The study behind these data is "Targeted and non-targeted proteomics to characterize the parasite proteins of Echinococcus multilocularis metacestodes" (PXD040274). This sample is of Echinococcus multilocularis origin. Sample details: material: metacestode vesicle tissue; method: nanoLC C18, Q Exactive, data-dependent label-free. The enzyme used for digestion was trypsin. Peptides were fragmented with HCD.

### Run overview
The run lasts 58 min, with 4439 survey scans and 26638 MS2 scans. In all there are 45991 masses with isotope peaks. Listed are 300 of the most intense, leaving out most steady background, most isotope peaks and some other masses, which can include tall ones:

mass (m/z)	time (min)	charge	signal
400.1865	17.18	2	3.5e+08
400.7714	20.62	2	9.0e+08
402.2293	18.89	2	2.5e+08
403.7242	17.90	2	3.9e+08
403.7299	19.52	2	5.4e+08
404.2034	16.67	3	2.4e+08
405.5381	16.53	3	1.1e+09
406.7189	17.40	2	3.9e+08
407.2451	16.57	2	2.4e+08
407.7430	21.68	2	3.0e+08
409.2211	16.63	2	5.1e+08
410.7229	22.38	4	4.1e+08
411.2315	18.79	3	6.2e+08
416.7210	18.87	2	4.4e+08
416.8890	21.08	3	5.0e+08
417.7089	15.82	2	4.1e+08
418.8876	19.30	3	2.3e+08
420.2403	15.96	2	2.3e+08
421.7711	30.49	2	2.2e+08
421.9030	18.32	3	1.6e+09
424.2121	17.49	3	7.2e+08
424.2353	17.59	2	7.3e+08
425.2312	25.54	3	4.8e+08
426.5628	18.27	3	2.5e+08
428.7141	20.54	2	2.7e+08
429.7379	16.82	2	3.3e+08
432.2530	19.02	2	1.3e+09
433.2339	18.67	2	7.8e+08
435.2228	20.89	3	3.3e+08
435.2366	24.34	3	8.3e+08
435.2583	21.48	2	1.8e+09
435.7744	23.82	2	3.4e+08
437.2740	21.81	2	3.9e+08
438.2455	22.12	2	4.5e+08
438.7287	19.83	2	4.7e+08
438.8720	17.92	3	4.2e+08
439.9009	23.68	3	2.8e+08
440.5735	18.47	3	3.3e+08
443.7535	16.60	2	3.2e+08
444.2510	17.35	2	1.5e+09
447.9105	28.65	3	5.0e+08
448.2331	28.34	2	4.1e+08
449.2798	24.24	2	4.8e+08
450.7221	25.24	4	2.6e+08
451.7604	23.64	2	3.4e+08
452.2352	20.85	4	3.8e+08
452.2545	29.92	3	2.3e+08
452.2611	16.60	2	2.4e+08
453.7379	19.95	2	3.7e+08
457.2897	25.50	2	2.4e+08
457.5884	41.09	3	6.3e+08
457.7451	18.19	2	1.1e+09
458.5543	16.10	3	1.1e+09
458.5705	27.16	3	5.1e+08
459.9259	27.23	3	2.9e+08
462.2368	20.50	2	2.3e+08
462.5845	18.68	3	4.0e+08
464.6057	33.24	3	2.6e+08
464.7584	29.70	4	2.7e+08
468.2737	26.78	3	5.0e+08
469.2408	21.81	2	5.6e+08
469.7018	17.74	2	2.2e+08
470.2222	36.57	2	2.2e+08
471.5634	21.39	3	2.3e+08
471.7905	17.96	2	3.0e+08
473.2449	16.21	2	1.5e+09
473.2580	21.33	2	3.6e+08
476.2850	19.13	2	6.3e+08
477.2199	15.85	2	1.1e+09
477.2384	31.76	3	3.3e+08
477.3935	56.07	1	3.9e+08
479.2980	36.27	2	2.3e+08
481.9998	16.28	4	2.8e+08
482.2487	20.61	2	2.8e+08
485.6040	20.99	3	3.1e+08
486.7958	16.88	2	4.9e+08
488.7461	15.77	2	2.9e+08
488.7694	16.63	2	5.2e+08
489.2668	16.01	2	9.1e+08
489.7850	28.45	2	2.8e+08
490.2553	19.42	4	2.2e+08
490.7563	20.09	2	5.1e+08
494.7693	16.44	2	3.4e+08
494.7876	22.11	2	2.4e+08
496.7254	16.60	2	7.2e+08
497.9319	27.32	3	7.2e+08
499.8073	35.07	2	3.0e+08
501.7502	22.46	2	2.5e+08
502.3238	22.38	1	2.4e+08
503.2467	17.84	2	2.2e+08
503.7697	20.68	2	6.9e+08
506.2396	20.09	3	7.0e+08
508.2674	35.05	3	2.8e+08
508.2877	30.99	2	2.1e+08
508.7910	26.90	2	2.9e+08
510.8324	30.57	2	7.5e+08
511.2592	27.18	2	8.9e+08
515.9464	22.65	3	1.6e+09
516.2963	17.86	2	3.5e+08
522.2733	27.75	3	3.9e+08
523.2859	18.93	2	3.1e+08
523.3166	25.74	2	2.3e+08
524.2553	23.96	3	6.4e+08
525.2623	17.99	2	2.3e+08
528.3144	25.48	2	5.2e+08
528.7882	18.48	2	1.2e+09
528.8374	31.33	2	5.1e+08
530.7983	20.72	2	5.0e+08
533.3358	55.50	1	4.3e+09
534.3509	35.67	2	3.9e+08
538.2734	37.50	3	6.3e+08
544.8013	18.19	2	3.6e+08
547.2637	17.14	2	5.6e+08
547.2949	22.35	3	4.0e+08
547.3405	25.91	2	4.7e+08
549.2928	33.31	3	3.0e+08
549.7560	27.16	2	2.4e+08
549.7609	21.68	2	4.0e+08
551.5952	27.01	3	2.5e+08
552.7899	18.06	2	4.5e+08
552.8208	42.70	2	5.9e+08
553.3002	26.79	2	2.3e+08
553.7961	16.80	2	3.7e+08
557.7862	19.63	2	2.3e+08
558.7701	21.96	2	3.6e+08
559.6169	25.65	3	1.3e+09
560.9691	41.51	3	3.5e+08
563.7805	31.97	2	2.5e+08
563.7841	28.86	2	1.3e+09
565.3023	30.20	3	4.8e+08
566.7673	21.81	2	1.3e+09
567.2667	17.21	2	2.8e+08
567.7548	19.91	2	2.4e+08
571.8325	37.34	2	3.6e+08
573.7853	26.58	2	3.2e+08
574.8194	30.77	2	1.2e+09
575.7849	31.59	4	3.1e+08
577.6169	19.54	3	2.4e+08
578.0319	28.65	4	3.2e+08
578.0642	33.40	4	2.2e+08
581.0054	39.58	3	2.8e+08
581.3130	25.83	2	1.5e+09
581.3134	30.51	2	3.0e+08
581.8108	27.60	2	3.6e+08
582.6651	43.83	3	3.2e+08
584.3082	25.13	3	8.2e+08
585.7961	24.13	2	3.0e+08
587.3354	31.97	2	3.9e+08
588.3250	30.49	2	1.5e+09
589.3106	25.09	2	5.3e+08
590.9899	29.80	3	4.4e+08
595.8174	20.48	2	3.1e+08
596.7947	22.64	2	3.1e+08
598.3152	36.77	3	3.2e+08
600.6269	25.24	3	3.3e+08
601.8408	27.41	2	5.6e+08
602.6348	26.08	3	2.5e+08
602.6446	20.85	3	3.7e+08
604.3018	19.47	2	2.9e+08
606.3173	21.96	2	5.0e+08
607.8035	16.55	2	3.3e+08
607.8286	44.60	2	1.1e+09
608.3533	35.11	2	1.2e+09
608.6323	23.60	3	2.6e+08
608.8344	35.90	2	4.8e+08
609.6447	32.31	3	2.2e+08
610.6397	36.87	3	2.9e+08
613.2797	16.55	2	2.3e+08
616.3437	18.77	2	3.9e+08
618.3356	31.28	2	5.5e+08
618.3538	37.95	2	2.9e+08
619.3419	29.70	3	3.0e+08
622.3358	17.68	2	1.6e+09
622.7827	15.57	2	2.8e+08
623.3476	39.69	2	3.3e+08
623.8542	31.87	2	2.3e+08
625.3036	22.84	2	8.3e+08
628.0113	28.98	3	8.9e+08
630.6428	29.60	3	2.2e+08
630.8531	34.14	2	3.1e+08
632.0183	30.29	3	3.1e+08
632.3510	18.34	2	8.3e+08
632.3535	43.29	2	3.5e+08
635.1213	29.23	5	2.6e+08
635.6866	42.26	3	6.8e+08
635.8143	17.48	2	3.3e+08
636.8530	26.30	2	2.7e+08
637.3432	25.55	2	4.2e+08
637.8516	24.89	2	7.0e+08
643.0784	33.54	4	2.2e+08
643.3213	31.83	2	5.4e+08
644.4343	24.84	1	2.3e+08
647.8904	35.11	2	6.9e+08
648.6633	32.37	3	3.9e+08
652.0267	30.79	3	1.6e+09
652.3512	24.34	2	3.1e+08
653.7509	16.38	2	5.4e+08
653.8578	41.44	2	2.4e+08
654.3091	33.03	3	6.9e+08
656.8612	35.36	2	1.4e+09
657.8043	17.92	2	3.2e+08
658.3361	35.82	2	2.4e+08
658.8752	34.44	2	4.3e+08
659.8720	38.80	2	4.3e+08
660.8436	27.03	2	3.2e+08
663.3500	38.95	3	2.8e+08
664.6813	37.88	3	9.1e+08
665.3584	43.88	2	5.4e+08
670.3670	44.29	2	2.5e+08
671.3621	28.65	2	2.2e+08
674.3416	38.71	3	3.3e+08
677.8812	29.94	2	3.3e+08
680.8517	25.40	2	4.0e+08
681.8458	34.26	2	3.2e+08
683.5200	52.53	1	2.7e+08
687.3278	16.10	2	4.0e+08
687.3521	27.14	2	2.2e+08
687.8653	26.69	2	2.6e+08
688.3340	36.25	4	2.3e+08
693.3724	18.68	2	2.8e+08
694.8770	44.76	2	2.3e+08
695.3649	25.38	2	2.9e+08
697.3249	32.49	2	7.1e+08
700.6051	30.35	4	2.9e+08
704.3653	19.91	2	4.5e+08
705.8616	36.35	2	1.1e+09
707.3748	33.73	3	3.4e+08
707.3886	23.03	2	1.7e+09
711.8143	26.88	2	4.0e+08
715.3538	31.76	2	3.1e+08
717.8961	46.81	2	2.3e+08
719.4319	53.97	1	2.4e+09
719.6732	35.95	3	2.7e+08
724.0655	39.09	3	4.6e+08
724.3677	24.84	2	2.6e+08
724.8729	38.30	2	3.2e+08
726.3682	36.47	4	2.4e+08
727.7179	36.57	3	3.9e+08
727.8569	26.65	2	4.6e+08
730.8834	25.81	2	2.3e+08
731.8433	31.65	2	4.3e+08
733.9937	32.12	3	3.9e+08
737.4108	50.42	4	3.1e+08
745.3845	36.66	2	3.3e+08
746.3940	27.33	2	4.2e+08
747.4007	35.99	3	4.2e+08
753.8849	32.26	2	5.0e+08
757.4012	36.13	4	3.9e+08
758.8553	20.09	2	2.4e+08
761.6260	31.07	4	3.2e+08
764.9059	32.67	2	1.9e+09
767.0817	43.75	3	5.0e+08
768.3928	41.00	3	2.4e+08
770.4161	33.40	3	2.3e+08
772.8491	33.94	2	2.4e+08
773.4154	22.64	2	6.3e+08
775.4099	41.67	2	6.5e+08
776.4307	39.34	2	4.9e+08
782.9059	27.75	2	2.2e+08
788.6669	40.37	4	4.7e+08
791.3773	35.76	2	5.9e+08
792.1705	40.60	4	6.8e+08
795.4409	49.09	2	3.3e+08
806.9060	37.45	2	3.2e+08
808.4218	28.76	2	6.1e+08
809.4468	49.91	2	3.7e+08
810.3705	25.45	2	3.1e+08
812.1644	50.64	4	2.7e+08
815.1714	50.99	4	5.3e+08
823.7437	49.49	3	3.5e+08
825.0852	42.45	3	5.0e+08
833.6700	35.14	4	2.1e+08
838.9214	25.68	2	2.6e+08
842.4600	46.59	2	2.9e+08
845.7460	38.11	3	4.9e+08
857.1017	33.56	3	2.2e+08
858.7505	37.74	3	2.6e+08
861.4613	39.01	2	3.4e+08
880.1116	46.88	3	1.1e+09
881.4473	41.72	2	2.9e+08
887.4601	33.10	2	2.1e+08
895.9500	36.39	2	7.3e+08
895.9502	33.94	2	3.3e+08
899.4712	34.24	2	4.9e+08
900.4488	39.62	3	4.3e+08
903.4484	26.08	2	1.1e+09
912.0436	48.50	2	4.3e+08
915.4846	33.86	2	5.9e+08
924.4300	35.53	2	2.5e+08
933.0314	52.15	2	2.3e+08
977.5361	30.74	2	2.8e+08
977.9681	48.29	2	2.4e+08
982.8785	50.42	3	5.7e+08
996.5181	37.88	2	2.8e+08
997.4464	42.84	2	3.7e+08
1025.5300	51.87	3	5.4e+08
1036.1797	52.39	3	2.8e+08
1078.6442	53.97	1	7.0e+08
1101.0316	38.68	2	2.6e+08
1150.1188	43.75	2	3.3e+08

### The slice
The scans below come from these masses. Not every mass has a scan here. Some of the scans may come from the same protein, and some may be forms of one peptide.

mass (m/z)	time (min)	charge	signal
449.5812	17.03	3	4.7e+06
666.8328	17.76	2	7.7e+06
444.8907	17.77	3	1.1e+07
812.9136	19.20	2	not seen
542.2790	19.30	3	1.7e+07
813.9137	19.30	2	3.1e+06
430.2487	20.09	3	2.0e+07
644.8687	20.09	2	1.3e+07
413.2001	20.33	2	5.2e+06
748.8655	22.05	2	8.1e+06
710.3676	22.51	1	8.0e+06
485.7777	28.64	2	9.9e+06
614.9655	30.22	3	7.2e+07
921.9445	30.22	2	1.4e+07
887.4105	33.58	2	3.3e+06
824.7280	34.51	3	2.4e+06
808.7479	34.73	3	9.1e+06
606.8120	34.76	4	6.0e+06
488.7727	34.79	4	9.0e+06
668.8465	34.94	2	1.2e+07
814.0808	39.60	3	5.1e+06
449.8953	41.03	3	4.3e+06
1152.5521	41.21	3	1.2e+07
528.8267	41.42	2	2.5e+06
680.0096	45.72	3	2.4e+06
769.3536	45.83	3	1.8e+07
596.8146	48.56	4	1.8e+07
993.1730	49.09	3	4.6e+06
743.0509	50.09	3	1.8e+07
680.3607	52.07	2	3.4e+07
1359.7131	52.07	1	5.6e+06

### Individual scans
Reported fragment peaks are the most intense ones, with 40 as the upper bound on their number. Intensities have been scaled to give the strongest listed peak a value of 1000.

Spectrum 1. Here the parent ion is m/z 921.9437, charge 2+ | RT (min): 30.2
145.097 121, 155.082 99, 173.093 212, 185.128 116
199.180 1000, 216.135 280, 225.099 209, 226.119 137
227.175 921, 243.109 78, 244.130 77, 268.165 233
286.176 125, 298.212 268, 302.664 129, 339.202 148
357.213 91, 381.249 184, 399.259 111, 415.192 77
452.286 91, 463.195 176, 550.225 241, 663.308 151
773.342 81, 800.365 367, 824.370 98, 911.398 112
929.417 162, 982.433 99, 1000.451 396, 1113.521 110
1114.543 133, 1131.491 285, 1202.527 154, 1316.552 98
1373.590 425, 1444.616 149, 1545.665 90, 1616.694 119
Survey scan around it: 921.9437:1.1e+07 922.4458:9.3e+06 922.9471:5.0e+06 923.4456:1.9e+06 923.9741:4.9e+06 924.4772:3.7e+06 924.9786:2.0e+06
Putative peptide: LLATAGNAMAEHLSHSGY, probability 0.99
Protein: Profilin (EmuJ_000122100, A0A087VYZ7)
Ion assignments: internal AT-CO 145.10 | internal AT-H2O 155.08 | internal AT 173.09 | internal LA 185.13 | a(2) 199.18 | internal SH 225.10 | internal ATA-H2O 226.12 | b(2) 227.18 | internal AGN 243.11 | internal ATA 244.13 | internal LAT-H2O 268.17 | internal LAT 286.18 | b(3) 298.21 | internal LATA 357.21 | b(4)-H2O 381.25 | b(4) 399.26 | b(5)-H2O 452.29 | y(4) 463.20 | y(5) 550.23 | y(6) 663.31 | y(15)++ 773.34 | y(7) 800.37 | y(8)-H2O 911.40 | y(8) 929.42 | y(9)-H2O 982.43 | y(9) 1000.45 | y(10) 1131.49 | y(11) 1202.53 | y(12) 1316.55 | y(13) 1373.59 | y(14) 1444.62 | y(15) 1545.67 | y(16) 1616.69

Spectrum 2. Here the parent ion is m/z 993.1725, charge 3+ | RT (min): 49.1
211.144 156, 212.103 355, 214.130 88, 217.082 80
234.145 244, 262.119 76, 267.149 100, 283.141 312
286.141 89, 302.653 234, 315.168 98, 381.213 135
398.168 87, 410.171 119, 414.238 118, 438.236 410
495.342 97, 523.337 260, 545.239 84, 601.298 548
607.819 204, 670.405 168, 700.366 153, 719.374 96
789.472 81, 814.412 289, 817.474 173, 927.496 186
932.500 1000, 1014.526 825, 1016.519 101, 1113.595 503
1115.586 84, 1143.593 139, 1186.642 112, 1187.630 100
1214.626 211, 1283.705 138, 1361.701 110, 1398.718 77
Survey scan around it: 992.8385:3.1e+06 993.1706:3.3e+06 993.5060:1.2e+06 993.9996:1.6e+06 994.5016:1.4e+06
Putative peptide: GRPLVFFDPNAFSEDGLVSLNVYGFSK via the M+2 peak, probability 0.99
Protein: Prolyl endopeptidase (A0A068YA74)
Ion assignments: internal PL 211.14 | internal PN 212.10 | b(2) 214.13 | internal SE 217.08 | y(2) 234.15 | internal PNA 283.14 | internal DGL 286.14 | internal SLN 315.17 | y(3) 381.21 | internal DPNA 398.17 | internal FFD 410.17 | internal VSLN 414.24 | y(4) 438.24 | a(5) 495.34 | b(5) 523.34 | y(5) 601.30 | b(11)++ 607.82 | b(6) 670.41 | y(6) 700.37 | internal PLVFFD 719.37 | a(7) 789.47 | y(7) 814.41 | b(7) 817.47 | y(8) 927.50 | b(8) 932.50 | y(9) 1014.53 | y(10) 1113.60 | b(10) 1143.59 | a(11) 1186.64 | b(11) 1214.63 | y(12) 1283.71 | b(12) 1361.70 | y(13) 1398.72

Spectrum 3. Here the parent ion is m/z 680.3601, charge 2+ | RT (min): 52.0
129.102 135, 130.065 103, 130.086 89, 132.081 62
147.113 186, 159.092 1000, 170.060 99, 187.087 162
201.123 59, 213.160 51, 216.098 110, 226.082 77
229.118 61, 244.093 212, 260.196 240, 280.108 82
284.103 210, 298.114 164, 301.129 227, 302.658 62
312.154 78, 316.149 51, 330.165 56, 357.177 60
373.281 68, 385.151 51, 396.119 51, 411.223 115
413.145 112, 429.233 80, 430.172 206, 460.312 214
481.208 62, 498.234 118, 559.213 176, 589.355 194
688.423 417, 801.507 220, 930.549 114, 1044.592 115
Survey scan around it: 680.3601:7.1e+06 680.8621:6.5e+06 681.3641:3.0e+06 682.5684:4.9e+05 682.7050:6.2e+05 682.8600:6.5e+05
Putative peptide: [+42.0106]-SWNEIVESILK, probability 0.99
Protein: Profilin (EmuJ_000122100, A0A087VYZ7)
Ion assignments: y(1)-H2O 129.10 | y(1)-NH3 130.09 | y(1) 147.11 | imm. W 159.09 | internal SI 201.12 | internal IV 213.16 | internal NE-CO 216.10 | internal NE-H2O 226.08 | internal VE 229.12 | internal NE 244.09 | y(2) 260.20 | internal WN 301.13 | internal ESI-H2O 312.15 | internal VES 316.15 | internal ESI 330.17 | internal NEI 357.18 | y(3) 373.28 | b(3)-NH3 413.15 | internal IVES 429.23 | b(3) 430.17 | y(4) 460.31 | b(4) 559.21 | y(5) 589.36 | y(6) 688.42 | y(7) 801.51 | y(8) 930.55 | y(9) 1044.59

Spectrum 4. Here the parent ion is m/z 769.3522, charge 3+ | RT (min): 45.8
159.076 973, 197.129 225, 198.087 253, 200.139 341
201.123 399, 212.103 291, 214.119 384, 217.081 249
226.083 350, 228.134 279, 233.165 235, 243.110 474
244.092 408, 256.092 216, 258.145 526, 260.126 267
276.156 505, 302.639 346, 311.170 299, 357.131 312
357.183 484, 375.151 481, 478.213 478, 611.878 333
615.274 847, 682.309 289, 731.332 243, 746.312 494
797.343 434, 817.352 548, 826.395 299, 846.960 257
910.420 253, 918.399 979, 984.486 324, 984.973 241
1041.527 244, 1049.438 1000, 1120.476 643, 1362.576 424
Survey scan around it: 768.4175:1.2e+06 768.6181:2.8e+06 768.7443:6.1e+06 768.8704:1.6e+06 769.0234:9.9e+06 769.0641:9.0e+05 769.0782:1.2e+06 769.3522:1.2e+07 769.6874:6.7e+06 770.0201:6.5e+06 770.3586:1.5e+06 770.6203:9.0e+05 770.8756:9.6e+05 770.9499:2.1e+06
Putative peptide: TGTDLENLVNQAMTAMHSDEK via the M+1 peak, probability 0.95
Protein: Innexin (inx, A0A087W211)
Ion assignments: b(2) 159.08 | internal NL-CO 200.14 | internal VN 214.12 | internal TD 217.08 | internal EN-H2O 226.08 | internal NL 228.13 | internal NQ 243.11 | internal EN 244.09 | y(2)-H2O 258.15 | b(3) 260.13 | y(2) 276.16 | b(4) 375.15 | y(4) 478.21 | y(5) 615.27 | y(6) 746.31 | y(7) 817.35 | b(8)-H2O 826.40 | y(8) 918.40 | y(9) 1049.44 | y(10) 1120.48 | y(12) 1362.58

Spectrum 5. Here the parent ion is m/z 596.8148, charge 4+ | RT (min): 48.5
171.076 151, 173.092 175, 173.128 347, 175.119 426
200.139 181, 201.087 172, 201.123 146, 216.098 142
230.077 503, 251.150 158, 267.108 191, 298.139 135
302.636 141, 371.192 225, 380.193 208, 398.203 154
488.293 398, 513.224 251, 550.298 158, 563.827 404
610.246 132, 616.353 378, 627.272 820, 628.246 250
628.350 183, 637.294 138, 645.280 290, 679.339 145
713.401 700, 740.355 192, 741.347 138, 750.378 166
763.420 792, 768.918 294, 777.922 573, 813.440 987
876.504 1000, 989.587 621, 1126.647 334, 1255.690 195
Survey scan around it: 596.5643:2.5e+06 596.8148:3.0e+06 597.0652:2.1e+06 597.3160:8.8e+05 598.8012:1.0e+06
Putative peptide: QSTVDNIAEGIEHLLFQGQKR via the M+1 peak, probability 0.99
Protein: Innexin (inx, A0A087W211)
Ion assignments: internal AE-CO 173.09 | internal TV-CO 173.13 | y(1) 175.12 | internal AE 201.09 | internal TV 201.12 | b(2) 216.10 | internal DN 230.08 | internal HL 251.15 | internal EH 267.11 | internal IAEG 371.19 | internal IEH 380.19 | b(4)-H2O 398.20 | y(4) 488.29 | b(5)-H2O 513.22 | y(9)++ 563.83 | y(5) 616.35 | b(6)-H2O 627.27 | y(10)++ 628.35 | b(6) 645.28 | y(12)++ 713.40 | b(7)-H2O 740.36 | b(7)-NH3 741.35 | y(6) 763.42 | y(13)-H2O++ 768.92 | y(13)++ 777.92 | y(14)++ 813.44 | y(7) 876.50 | y(8) 989.59 | y(9) 1126.65 | y(10) 1255.69

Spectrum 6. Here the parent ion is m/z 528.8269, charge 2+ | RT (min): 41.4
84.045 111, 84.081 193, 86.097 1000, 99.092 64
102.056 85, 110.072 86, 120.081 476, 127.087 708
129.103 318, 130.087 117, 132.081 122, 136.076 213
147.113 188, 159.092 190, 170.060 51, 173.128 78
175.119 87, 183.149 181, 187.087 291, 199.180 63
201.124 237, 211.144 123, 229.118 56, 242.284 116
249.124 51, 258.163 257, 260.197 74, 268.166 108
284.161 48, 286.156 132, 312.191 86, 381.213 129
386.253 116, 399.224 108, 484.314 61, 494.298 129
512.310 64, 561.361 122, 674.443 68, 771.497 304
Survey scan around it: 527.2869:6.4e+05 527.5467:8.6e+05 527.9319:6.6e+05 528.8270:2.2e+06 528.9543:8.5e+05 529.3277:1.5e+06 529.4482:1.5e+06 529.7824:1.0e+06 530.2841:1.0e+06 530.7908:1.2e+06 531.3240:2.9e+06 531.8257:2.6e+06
Putative peptide: VWPLTSILK, probability 0.99
Protein: Talin (EmuJ_000736000, A0A068Y4U8)
Ion assignments: imm. K-NH3 84.08 | imm. L/I 86.10 | y(1)-H2O 129.10 | y(1)-NH3 130.09 | y(1) 147.11 | imm. W 159.09 | a(2) 258.16 | y(2) 260.20 | b(2) 286.16 | internal PLT 312.19 | y(7)++ 386.25 | internal PLTS 399.22 | internal PLTSI 512.31 | y(5) 561.36 | y(6) 674.44 | y(7) 771.50

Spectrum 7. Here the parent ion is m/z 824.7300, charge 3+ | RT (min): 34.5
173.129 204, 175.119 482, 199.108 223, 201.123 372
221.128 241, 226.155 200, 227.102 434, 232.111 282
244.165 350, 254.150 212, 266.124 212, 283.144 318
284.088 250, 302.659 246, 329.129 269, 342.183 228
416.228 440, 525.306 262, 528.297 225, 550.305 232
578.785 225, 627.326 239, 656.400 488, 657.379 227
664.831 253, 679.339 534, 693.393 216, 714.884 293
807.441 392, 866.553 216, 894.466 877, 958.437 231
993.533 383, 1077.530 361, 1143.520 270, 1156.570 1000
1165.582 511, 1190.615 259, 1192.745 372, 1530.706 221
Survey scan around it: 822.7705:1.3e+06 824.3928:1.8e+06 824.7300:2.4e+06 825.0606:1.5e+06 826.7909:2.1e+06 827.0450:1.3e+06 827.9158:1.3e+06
Putative peptide: FTIGHAWQSDYGDVSKEEVFR via the M+1 peak, probability 0.99
Protein: Prolyl endopeptidase (A0A068YA74)
Ion assignments: y(1) 175.12 | a(2) 221.13 | internal GHA 266.12 | y(4) 550.31 | b(6) 627.33 | y(11)++ 664.83 | y(5) 679.34 | y(6) 807.44 | y(7) 894.47 | y(16)++ 958.44 | y(8) 993.53 | b(10) 1143.52 | y(10) 1165.58 | y(13) 1530.71

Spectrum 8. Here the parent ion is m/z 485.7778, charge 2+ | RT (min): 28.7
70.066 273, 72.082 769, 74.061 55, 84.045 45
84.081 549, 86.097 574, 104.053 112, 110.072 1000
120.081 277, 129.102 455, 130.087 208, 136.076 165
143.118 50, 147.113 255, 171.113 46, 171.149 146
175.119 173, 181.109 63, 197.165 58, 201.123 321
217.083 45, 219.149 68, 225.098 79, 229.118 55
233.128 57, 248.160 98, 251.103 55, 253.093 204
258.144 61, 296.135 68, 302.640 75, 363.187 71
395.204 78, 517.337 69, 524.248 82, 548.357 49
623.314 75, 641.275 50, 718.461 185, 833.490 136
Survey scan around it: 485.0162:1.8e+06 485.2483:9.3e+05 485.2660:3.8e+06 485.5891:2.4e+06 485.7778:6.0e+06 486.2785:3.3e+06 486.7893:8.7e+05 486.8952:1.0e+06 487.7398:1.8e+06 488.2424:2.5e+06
Putative peptide: HDGIFLIR, probability 0.98
Protein: Innexin (inx, A0A087W211)
Ion assignments: imm. L/I 86.10 | imm. H 110.07 | imm. F 120.08 | y(1) 175.12 | a(2) 225.10 | b(2) 253.09 | y(4) 548.36 | y(6) 718.46 | y(7) 833.49

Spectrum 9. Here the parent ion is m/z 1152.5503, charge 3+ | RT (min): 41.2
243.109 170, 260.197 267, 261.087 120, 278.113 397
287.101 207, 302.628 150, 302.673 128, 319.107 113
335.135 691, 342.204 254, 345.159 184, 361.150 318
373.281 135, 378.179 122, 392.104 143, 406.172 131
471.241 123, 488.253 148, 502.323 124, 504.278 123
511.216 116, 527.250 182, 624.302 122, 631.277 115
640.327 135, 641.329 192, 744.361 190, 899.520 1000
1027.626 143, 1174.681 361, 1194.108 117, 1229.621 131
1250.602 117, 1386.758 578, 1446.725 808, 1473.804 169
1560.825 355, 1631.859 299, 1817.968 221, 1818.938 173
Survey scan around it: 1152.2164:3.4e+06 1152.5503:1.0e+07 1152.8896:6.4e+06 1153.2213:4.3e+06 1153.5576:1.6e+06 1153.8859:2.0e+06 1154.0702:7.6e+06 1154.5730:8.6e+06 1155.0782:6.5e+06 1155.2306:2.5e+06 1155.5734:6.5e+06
Putative peptide: YNGASC[+57.0215]AC[+57.0215]LAGIDGNIWASSPDFKPTQAEILK via the M+1 peak, probability 0.98
Protein: Profilin (EmuJ_000122100, A0A087VYZ7)
Ion assignments: internal NGA 243.11 | y(2) 260.20 | b(2)-NH3 261.09 | b(2) 278.11 | internal DGN 287.10 | internal ASC[+57.0215] 319.11 | b(3) 335.14 | y(6)-H2O++ 342.20 | internal AC[+57.0215]L 345.16 | y(3) 373.28 | a(4) 378.18 | internal C[+57.0215]AC[+57.0215] 392.10 | b(4) 406.17 | internal PDFK 488.25 | y(4) 502.32 | internal PTQAEI 640.33 | internal PTQAEI 13C 641.33 | y(8) 899.52 | y(10) 1174.68 | y(22)++ 1194.11 | y(12) 1386.76 | y(13) 1473.80 | y(14) 1560.83 | y(15) 1631.86

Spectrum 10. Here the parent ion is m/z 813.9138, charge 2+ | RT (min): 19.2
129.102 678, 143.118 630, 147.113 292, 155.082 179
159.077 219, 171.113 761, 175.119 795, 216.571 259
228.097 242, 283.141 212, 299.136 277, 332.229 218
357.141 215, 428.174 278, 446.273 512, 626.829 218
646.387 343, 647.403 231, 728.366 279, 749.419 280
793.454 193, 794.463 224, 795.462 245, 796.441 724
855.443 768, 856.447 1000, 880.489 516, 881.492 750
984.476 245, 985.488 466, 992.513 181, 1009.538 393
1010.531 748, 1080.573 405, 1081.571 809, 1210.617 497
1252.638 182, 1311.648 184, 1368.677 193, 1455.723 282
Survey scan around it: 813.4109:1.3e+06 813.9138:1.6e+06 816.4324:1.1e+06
Putative peptide: VASGTEAESFTVNGKK via the M+2 peak, probability 0.99
Protein: Profilin (EmuJ_000122100, A0A087VYZ7)
Ion assignments: y(1)-H2O 129.10 | a(2) 143.12 | y(1) 147.11 | b(2) 171.11 | y(3) 332.23 | y(4) 446.27 | y(6) 646.39 | y(7) 793.45 | y(7) 13C 794.46 | y(7) 13C2 795.46 | y(8) 880.49 | y(8) 13C 881.49 | y(9)-NH3 992.51 | y(9) 1009.54 | y(10) 1080.57 | y(10) 13C 1081.57

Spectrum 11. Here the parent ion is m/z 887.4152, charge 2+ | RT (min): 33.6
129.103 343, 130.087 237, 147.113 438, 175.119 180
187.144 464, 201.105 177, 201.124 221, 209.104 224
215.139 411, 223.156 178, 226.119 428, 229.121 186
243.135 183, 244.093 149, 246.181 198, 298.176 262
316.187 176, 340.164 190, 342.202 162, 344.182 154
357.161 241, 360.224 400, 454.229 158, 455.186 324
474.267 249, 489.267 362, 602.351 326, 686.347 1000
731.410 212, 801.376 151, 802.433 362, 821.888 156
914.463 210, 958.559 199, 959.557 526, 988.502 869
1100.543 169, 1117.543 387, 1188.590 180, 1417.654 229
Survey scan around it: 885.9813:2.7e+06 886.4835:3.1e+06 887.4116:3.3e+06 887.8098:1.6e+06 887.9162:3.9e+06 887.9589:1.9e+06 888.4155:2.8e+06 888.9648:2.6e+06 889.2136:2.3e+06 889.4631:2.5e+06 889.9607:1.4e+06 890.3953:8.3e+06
Putative peptide: MPQNDAEWAELENVK, probability 0.90
Protein: Innexin (inx, A0A087W211)
Ion assignments: y(1)-H2O 129.10 | y(1)-NH3 130.09 | y(1) 147.11 | a(2) 201.11 | internal EL-CO 215.14 | internal PQ 226.12 | internal EL 243.14 | internal EN 244.09 | y(2) 246.18 | internal PQN 340.16 | b(3) 357.16 | y(3) 360.22 | internal PQND 455.19 | y(4) 489.27 | y(5) 602.35 | y(7) 802.43 | y(14)++ 821.89 | y(8) 988.50 | y(9) 1117.54 | y(10) 1188.59 | y(12) 1417.65

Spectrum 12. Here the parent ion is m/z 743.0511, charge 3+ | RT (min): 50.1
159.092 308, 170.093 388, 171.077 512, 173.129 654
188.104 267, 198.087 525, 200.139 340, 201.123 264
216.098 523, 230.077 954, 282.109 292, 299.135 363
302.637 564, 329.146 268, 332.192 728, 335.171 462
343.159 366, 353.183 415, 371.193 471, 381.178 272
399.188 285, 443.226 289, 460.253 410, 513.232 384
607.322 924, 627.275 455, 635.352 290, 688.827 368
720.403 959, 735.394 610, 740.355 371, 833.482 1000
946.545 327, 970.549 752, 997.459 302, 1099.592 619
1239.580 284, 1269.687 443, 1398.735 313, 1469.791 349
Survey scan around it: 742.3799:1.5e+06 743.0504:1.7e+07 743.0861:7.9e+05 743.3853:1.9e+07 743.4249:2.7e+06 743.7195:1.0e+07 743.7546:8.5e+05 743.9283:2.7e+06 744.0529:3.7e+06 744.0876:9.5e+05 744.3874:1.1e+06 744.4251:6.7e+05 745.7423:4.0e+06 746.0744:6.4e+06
Putative peptide: QSTVDNIAEGIEHLLFQGQK, probability 0.99
Protein: Innexin (inx, A0A087W211)
Ion assignments: internal TV-CO 173.13 | a(2) 188.10 | b(2)-H2O 198.09 | internal TV 201.12 | b(2) 216.10 | internal DN 230.08 | b(3)-H2O 299.14 | internal VDN 329.15 | y(3) 332.19 | internal DNI 343.16 | internal IAEG 371.19 | b(4)-NH3 399.19 | y(4)-NH3 443.23 | y(4) 460.25 | b(5)-H2O 513.23 | y(5) 607.32 | b(6)-H2O 627.28 | y(11)++ 635.35 | b(13)-H2O++ 688.83 | y(6) 720.40 | y(13)++ 735.39 | b(7)-H2O 740.36 | y(7) 833.48 | y(8) 970.55 | b(10)-H2O 997.46 | y(9) 1099.59 | b(12)-H2O 1239.58 | y(11) 1269.69 | y(12) 1398.74 | y(13) 1469.79

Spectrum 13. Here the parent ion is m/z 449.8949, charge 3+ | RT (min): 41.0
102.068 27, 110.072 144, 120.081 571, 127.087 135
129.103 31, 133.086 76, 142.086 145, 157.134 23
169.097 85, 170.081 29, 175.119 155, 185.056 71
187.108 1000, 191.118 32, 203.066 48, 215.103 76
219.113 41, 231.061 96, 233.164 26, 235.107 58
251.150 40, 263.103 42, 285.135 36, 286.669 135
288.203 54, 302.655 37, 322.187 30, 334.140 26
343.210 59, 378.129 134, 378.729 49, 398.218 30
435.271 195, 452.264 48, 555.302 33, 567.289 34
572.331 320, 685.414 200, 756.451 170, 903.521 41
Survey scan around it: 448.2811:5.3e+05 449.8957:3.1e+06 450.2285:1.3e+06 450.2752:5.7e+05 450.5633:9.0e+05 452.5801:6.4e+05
Putative peptide: DVDDFALHFLR, probability 0.99
Protein: Innexin (inx, A0A087W211)
Ion assignments: imm. H 110.07 | imm. F 120.08 | y(1) 175.12 | a(2) 187.11 | internal FA-CO 191.12 | internal DD-CO 203.07 | b(2) 215.10 | internal FA 219.11 | internal DD 231.06 | internal DF-CO 235.11 | internal LH 251.15 | internal DF 263.10 | internal HF 285.14 | y(4)++ 286.67 | y(2) 288.20 | internal ALH 322.19 | internal DFA 334.14 | y(5)++ 343.21 | internal DDF 378.13 | y(6)++ 378.73 | internal LHF 398.22 | y(3) 435.27 | y(7)++ 452.26 | y(4)-NH3 555.30 | y(9)++ 567.29 | y(4) 572.33 | y(5) 685.41 | y(6) 756.45 | y(7) 903.52

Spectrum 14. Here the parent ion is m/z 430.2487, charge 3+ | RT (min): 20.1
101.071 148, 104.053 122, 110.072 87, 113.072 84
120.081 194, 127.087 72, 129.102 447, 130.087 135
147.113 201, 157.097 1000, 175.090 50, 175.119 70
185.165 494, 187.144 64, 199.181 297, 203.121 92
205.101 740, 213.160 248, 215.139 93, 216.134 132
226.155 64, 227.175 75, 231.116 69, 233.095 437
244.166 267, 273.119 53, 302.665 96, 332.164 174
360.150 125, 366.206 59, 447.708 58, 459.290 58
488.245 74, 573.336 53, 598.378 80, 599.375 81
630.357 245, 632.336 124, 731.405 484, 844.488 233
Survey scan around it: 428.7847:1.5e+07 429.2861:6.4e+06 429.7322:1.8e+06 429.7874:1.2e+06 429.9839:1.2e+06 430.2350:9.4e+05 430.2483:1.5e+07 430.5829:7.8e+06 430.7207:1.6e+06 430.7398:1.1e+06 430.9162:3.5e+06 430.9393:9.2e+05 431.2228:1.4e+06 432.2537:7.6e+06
Putative peptide: TMVIITGNSKPK, probability 0.99
Protein: Profilin (EmuJ_000122100, A0A087VYZ7)
Ion assignments: imm. M 104.05 | y(1)-H2O 129.10 | y(1)-NH3 130.09 | y(1) 147.11 | internal VI-CO 185.17 | internal IT-CO 187.14 | internal II-CO 199.18 | internal MV-CO 203.12 | a(2) 205.10 | internal VI 213.16 | internal IT 215.14 | internal SK 216.13 | y(2)-H2O 226.16 | internal II 227.18 | internal MV 231.12 | b(2) 233.10 | y(2) 244.17 | internal TGN 273.12 | b(3) 332.16 | internal TGNS 360.15 | y(7)++ 366.21 | y(4) 459.29 | y(5) 573.34 | y(6) 630.36 | y(7) 731.41 | y(8) 844.49

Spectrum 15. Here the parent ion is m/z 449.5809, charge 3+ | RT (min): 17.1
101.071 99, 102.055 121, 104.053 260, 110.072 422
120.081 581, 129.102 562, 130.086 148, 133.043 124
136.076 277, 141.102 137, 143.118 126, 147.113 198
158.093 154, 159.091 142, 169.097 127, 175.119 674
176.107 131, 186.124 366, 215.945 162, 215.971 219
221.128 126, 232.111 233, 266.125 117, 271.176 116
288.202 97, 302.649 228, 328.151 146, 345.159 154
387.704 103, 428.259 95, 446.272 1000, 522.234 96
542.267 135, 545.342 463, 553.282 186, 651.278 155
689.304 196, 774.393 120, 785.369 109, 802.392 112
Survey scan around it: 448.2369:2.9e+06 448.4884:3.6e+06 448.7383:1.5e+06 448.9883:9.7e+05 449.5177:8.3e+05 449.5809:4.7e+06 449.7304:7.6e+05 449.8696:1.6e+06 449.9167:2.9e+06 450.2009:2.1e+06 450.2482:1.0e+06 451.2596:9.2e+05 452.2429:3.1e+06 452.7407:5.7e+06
Putative peptide: AHHQTGGLVGTLR, probability 0.90
Protein: Talin (EmuJ_000736000, A0A068Y4U8)
Ion assignments: imm. Q 101.07 | imm. H 110.07 | y(1)-NH3 158.09 | y(1) 175.12 | y(3)-H2O++ 186.12 | internal HQ 266.13 | y(2)-NH3 271.18 | y(2) 288.20 | b(3)-H2O 328.15 | b(7)++ 345.16 | y(4)-H2O 428.26 | y(4) 446.27 | y(5) 545.34 | b(7) 689.30 | b(8)-NH3 785.37 | b(8) 802.39

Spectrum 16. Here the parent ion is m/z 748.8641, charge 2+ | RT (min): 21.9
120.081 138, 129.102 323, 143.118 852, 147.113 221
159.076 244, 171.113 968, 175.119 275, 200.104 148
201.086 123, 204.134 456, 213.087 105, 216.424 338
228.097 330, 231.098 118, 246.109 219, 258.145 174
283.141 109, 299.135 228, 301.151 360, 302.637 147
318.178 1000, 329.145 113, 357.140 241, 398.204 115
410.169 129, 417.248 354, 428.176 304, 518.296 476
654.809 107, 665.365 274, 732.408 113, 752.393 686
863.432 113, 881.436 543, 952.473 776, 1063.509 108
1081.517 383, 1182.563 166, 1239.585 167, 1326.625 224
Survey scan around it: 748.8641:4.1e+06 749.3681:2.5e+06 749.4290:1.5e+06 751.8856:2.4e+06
Putative peptide: VASGTEAESFTVNGK, probability 0.99
Protein: Profilin (EmuJ_000122100, A0A087VYZ7)
Ion assignments: imm. F 120.08 | y(1)-H2O 129.10 | a(2) 143.12 | y(1) 147.11 | internal AS 159.08 | b(2) 171.11 | internal EA 201.09 | y(2) 204.13 | internal TE-H2O 213.09 | internal SGT-H2O 228.10 | internal TE 231.10 | internal SGT 246.11 | b(3) 258.15 | y(3)-NH3 301.15 | y(3) 318.18 | b(5)-H2O 398.20 | y(4) 417.25 | y(5) 518.30 | y(13)-H2O++ 654.81 | y(6) 665.37 | y(7) 752.39 | y(8)-H2O 863.43 | y(8) 881.44 | y(9) 952.47 | y(10)-H2O 1063.51 | y(10) 1081.52 | y(11) 1182.56 | y(12) 1239.59 | y(13) 1326.63

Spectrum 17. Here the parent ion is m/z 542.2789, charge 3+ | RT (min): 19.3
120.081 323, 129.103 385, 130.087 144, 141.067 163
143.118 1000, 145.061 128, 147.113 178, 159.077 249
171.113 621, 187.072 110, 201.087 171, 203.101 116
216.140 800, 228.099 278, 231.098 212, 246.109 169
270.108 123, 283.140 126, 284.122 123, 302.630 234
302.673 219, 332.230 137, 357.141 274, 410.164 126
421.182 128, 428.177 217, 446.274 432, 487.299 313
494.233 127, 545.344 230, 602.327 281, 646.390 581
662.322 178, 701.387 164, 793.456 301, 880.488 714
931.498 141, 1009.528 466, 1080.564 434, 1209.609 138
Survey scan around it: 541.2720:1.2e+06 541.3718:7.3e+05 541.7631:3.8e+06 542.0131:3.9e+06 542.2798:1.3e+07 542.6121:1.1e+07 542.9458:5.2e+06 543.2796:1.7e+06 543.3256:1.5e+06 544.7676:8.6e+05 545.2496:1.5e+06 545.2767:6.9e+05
Against scan 16, this peptide measures about 128.10 Da heavier. Recurring here: scan 16's b(2) and y(1). Shifted by that mass: scan 16's y(2) to 332.23 (y(3) here), y(3) to 446.27 (y(4) here), y(4) to 545.34 (y(5) here), y(5) to 646.39 (y(6) here), y(6) to 793.46 (y(7) here).
Putative peptide: VASGTEAESFTVNGKK, probability 0.99
Protein: Profilin (EmuJ_000122100, A0A087VYZ7)
Ion assignments: imm. F 120.08 | y(1)-H2O 129.10 | y(1)-NH3 130.09 | internal AS-H2O 141.07 | a(2) 143.12 | internal SG 145.06 | y(1) 147.11 | internal AS 159.08 | b(2) 171.11 | internal EA 201.09 | internal TE-CO 203.10 | internal SGT-H2O 228.10 | internal TE 231.10 | internal SGT 246.11 | y(3) 332.23 | y(4) 446.27 | y(5) 545.34 | y(6) 646.39 | y(7) 793.46 | y(8) 880.49 | y(9) 1009.53 | y(10) 1080.56 | y(11) 1209.61
Probable second peptide in the scan: APHDLQVGEGGGDTEVDSRPK (4+), giving b(4) 421.18 | y(4) 487.30 | y(5) 602.33 | b(6) 662.32

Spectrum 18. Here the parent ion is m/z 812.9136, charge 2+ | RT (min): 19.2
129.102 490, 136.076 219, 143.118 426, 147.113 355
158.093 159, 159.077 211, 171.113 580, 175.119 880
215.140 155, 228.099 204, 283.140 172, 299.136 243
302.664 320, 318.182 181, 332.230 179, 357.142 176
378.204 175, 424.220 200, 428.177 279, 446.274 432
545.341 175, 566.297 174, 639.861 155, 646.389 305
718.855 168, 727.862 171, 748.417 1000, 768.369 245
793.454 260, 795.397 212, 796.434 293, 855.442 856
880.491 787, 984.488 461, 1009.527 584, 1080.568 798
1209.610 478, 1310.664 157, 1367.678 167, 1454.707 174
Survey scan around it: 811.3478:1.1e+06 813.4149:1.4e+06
Same neutral mass as scan 17, in a different charge state and at about the same time. Recurring here: scan 17's y(4), y(5), y(6), y(7), y(8), y(9), y(10) and y(11).
Putative peptide: VASGTEAESFTVNGKK, probability 0.99
Protein: Profilin (EmuJ_000122100, A0A087VYZ7)
Ion assignments: y(1)-H2O 129.10 | a(2) 143.12 | y(1) 147.11 | internal AS 159.08 | b(2) 171.11 | y(3) 332.23 | y(4) 446.27 | y(5) 545.34 | y(6) 646.39 | y(14)-H2O++ 718.86 | y(14)++ 727.86 | y(7) 793.45 | y(8) 880.49 | y(9) 1009.53 | y(10) 1080.57 | y(11) 1209.61 | y(12) 1310.66 | y(13) 1367.68 | y(14) 1454.71

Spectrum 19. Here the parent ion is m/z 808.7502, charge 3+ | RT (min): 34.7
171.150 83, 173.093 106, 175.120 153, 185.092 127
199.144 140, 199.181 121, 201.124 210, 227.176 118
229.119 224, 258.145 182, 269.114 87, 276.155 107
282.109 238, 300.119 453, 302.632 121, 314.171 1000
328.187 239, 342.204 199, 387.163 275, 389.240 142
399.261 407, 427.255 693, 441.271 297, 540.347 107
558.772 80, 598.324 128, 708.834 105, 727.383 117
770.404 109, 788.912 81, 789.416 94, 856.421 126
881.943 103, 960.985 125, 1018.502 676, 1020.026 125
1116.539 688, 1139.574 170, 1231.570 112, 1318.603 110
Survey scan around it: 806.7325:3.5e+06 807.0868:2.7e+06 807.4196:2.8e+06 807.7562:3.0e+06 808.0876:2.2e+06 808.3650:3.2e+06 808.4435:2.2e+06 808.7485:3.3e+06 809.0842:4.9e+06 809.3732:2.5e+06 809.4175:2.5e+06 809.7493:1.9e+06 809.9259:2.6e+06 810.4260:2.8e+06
Putative peptide: DRDPLTNNLRPNIGWSADLEK, probability 0.90
Protein: Innexin (inx, A0A087W211)
Ion assignments: y(2)-H2O 258.15 | y(2) 276.16 | b(3) 387.16 | y(3) 389.24 | y(20)+++ 770.40 | b(14)++ 788.91 | b(14)++ 13C 789.42 | b(15)++ 881.94 | b(17)++ 960.99 | y(9) 1018.50 | b(20)++ 1139.57

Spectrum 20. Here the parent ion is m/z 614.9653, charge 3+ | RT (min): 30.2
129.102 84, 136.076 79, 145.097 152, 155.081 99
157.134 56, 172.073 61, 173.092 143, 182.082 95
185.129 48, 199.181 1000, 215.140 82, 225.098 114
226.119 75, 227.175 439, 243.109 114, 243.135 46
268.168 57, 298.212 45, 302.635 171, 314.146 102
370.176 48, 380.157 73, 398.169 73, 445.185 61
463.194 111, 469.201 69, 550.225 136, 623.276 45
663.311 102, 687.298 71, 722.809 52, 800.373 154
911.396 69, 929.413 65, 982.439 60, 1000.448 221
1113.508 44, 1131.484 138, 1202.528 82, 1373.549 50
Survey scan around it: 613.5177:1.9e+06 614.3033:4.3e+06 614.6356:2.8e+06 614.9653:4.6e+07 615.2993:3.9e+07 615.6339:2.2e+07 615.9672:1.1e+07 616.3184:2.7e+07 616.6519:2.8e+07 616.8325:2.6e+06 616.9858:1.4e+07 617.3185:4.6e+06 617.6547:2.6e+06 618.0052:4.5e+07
The same neutral mass as scan 1, in a different charge state and at about the same time. Recurring here: that scan's y(4), y(5), y(6), y(7), y(8), y(9), y(10) and y(11).
Putative peptide: LLATAGNAMAEHLSHSGY, probability 0.99
Protein: Profilin (EmuJ_000122100, A0A087VYZ7)
Ion assignments: imm. Y 136.08 | internal AT-CO 145.10 | internal AT-H2O 155.08 | internal LA-CO 157.13 | internal GN 172.07 | internal AT 173.09 | y(1) 182.08 | internal LA 185.13 | a(2) 199.18 | internal SH 225.10 | b(2) 227.18 | internal AGN 243.11 | b(3) 298.21 | internal AGNA 314.15 | y(4)-H2O 445.19 | y(4) 463.19 | y(5) 550.23 | y(6) 663.31 | y(13)++ 687.30 | y(14)++ 722.81 | y(7) 800.37 | y(8)-H2O 911.40 | y(8) 929.41 | y(9)-H2O 982.44 | y(9) 1000.45 | y(10) 1131.48 | y(11) 1202.53

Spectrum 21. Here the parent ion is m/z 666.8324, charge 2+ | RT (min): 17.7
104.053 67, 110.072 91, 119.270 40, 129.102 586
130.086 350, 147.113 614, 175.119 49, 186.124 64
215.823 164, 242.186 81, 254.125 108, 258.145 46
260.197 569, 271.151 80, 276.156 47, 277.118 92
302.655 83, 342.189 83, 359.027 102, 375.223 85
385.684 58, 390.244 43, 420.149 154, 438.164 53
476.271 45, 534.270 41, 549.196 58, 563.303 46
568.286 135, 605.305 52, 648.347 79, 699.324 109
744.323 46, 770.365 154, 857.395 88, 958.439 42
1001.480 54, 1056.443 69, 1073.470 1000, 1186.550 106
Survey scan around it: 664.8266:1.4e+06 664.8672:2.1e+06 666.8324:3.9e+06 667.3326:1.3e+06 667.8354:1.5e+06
Putative peptide: NRAPEMASTDLK, probability 0.99
Protein: Innexin (inx, A0A087W211)
Ion assignments: imm. M 104.05 | y(1)-H2O 129.10 | y(1)-NH3 130.09 | y(1) 147.11 | y(2)-H2O 242.19 | b(2)-NH3 254.13 | y(2) 260.20 | b(2) 271.15 | b(3) 342.19 | y(3) 375.22 | b(7)++ 385.68 | y(4) 476.27 | y(5) 563.30 | b(5) 568.29 | b(6) 699.32 | b(7) 770.37 | b(8) 857.40 | b(9) 958.44 | b(10)-NH3 1056.44 | b(10) 1073.47 | b(11) 1186.55

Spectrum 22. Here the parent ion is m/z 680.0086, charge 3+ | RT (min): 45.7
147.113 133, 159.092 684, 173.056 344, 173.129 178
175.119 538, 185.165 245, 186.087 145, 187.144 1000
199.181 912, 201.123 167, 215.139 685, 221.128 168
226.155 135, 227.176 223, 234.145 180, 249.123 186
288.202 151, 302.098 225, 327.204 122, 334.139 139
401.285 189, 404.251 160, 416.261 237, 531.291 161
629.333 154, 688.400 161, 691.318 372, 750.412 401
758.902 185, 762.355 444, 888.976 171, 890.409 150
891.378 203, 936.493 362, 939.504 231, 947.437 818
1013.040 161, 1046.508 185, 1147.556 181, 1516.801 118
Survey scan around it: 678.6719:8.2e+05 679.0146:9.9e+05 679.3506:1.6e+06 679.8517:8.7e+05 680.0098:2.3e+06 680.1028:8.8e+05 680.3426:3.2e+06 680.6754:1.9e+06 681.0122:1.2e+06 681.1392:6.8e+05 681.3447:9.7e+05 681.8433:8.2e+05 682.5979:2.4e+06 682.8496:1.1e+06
Putative peptide: TLVFDALMTVGQAC[+57.0215]DQIR, probability 0.99
Protein: Talin (EmuJ_000736000, A0A068Y4U8)
Ion assignments: internal TV-CO 173.13 | y(1) 175.12 | internal GQ 186.09 | a(2) 187.14 | internal TV 201.12 | b(2) 215.14 | y(2) 288.20 | internal FDA 334.14 | y(3) 416.26 | y(4) 531.29 | b(6)-H2O 629.33 | y(5) 691.32 | y(6) 762.36 | y(7) 890.41 | y(8) 947.44 | y(9) 1046.51 | y(10) 1147.56

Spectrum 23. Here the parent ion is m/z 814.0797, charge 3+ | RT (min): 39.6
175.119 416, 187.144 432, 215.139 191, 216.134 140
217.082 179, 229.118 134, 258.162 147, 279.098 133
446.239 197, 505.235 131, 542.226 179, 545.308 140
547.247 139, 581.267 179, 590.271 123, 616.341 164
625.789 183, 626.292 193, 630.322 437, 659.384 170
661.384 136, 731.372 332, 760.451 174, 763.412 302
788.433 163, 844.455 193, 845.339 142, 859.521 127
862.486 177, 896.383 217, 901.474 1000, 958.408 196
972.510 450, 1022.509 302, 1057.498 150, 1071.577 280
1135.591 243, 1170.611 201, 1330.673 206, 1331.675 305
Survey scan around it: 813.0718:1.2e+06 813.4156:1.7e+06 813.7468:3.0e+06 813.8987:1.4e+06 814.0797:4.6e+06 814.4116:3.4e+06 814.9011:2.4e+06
Putative peptide: QPSELGVQYPAVLVLTSDHDDR via the M+1 peak, probability 0.60; other, probability 0.40
Protein: Prolyl endopeptidase (A0A068YA74), if the peptide is right
Ion assignments: y(1) 175.12 | y(4) 542.23 | y(7) 845.34 | y(8) 958.41 | y(9) 1057.50

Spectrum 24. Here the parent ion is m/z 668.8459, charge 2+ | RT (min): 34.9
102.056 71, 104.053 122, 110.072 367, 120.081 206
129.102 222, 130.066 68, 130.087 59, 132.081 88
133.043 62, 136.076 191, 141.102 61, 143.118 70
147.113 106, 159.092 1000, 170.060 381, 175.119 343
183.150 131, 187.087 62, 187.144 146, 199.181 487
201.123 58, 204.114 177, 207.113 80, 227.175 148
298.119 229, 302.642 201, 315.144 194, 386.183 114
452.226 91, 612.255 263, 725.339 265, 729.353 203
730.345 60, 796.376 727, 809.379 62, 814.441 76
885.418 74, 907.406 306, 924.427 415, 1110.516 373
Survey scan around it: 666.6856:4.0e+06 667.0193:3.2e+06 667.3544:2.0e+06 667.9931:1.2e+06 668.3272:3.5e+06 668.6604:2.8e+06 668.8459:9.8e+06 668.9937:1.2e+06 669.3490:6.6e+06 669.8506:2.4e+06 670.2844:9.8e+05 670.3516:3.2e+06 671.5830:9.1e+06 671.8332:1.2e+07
Putative peptide: LIWQAIC[+57.0215]YNR, probability 0.99
Protein: Innexin (inx, A0A087W211)
Ion assignments: imm. C(cam) 133.04 | imm. Y 136.08 | imm. W 159.09 | y(1) 175.12 | a(2) 199.18 | b(2) 227.18 | internal WQ 315.14 | internal WQA 386.18 | y(3) 452.23 | y(4) 612.26 | y(5) 725.34 | y(6) 796.38 | y(7)-NH3 907.41 | y(7) 924.43 | y(8) 1110.52

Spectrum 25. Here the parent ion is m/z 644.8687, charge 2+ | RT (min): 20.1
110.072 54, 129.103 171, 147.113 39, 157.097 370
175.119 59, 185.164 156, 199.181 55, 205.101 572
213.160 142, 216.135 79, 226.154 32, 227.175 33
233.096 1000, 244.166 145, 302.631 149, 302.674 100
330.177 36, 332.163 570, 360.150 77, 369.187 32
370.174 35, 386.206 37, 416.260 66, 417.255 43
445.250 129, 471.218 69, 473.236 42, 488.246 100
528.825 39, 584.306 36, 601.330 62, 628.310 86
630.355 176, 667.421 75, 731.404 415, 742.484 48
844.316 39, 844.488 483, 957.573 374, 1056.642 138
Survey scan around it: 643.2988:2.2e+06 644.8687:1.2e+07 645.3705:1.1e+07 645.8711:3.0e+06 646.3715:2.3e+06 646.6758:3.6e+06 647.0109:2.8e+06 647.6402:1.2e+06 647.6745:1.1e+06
The same neutral mass as scan 14, in a different charge state and at about the same time. Recurring here: that scan's b(2), b(3), y(1), y(2), y(6), y(7) and y(8).
Putative peptide: TMVIITGNSKPK, probability 0.99
Protein: Profilin (EmuJ_000122100, A0A087VYZ7)
Ion assignments: y(1)-H2O 129.10 | y(1) 147.11 | internal VI-CO 185.16 | internal II-CO 199.18 | a(2) 205.10 | internal VI 213.16 | internal SK 216.14 | y(2)-H2O 226.15 | internal II 227.18 | b(2) 233.10 | y(2) 244.17 | internal NSK 330.18 | b(3) 332.16 | internal TGNS 360.15 | internal ITGN 386.21 | a(4) 417.26 | b(4) 445.25 | y(10)++ 528.83 | y(6) 630.36 | y(7) 731.40 | y(8) 844.49 | y(9) 957.57 | y(10) 1056.64

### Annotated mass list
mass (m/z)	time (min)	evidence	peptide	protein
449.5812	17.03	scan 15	AHHQTGGLVGTLR	Talin (A0A068Y4U8)
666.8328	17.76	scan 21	NRAPEMASTDLK	inx
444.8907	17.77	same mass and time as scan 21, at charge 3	NRAPEMASTDLK	inx
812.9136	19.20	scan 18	VASGTEAESFTVNGKK	Profilin (A0A087VYZ7)
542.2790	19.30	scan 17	VASGTEAESFTVNGKK	Profilin (A0A087VYZ7)
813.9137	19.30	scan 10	VASGTEAESFTVNGKK via the M+2 peak	Profilin (A0A087VYZ7)
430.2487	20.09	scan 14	TMVIITGNSKPK	Profilin (A0A087VYZ7)
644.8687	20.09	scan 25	TMVIITGNSKPK	Profilin (A0A087VYZ7)
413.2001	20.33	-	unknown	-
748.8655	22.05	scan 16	VASGTEAESFTVNGK	Profilin (A0A087VYZ7)
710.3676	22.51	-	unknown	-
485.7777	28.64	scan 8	HDGIFLIR	inx
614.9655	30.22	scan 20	LLATAGNAMAEHLSHSGY	Profilin (A0A087VYZ7)
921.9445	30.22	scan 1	LLATAGNAMAEHLSHSGY	Profilin (A0A087VYZ7)
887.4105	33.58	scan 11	MPQNDAEWAELENVK	inx
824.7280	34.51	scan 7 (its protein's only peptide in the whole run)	FTIGHAWQSDYGDVSKEEVFR via the M+1 peak	Prolyl endopeptidase (A0A068YA74) (rests on one peptide)
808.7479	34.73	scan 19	DRDPLTNNLRPNIGWSADLEK	inx
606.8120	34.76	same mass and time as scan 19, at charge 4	DRDPLTNNLRPNIGWSADLEK	inx
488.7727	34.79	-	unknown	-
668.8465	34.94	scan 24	LIWQAIC[+57.0215]YNR	inx
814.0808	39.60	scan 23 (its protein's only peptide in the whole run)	QPSELGVQYPAVLVLTSDHDDR via the M+1 peak (uncertain)	Prolyl endopeptidase (A0A068YA74), if the peptide is right (rests on one peptide)
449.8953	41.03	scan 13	DVDDFALHFLR	inx
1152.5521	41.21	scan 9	YNGASC[+57.0215]AC[+57.0215]LAGIDGNIWASSPDFKPTQAEILK via the M+1 peak	Profilin (A0A087VYZ7)
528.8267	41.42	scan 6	VWPLTSILK	Talin (A0A068Y4U8)
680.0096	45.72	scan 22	TLVFDALMTVGQAC[+57.0215]DQIR	Talin (A0A068Y4U8)
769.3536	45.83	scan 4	TGTDLENLVNQAMTAMHSDEK via the M+1 peak	inx
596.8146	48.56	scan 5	QSTVDNIAEGIEHLLFQGQKR via the M+1 peak	inx
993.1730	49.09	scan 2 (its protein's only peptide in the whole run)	GRPLVFFDPNAFSEDGLVSLNVYGFSK via the M+2 peak	Prolyl endopeptidase (A0A068YA74) (rests on one peptide)
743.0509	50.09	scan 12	QSTVDNIAEGIEHLLFQGQK	inx
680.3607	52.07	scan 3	[+42.0106]-SWNEIVESILK	Profilin (A0A087VYZ7)
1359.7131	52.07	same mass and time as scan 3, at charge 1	[+42.0106]-SWNEIVESILK	Profilin (A0A087VYZ7)

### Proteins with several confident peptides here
- Scans 1, 3, 9, 10, 14, 16, 17, 18, 20 and 25: 6 peptides of Profilin (EmuJ_000122100, A0A087VYZ7). These scans cover residues 2-44, 48-63, 90-101 and 109-126 of its 126 residues.
- Scans 2 and 7: 2 peptides of Prolyl endopeptidase (A0A068YA74). These scans cover residues 107-133 and 588-608 of its 710 residues. Scan 23 may belong here too.
- Scans 4, 5, 8, 11, 12, 13, 19, 21 and 24: 9 peptides of Innexin (inx, A0A087W211). These scans cover residues 89-103, 126-156, 159-179, 377-395, 425-445 and 454-465 of its 498 residues.
- Scans 6, 15 and 22: 3 peptides of Talin (EmuJ_000736000, A0A068Y4U8). These scans cover residues 32-49, 164-176 and 374-382 of its 2863 residues.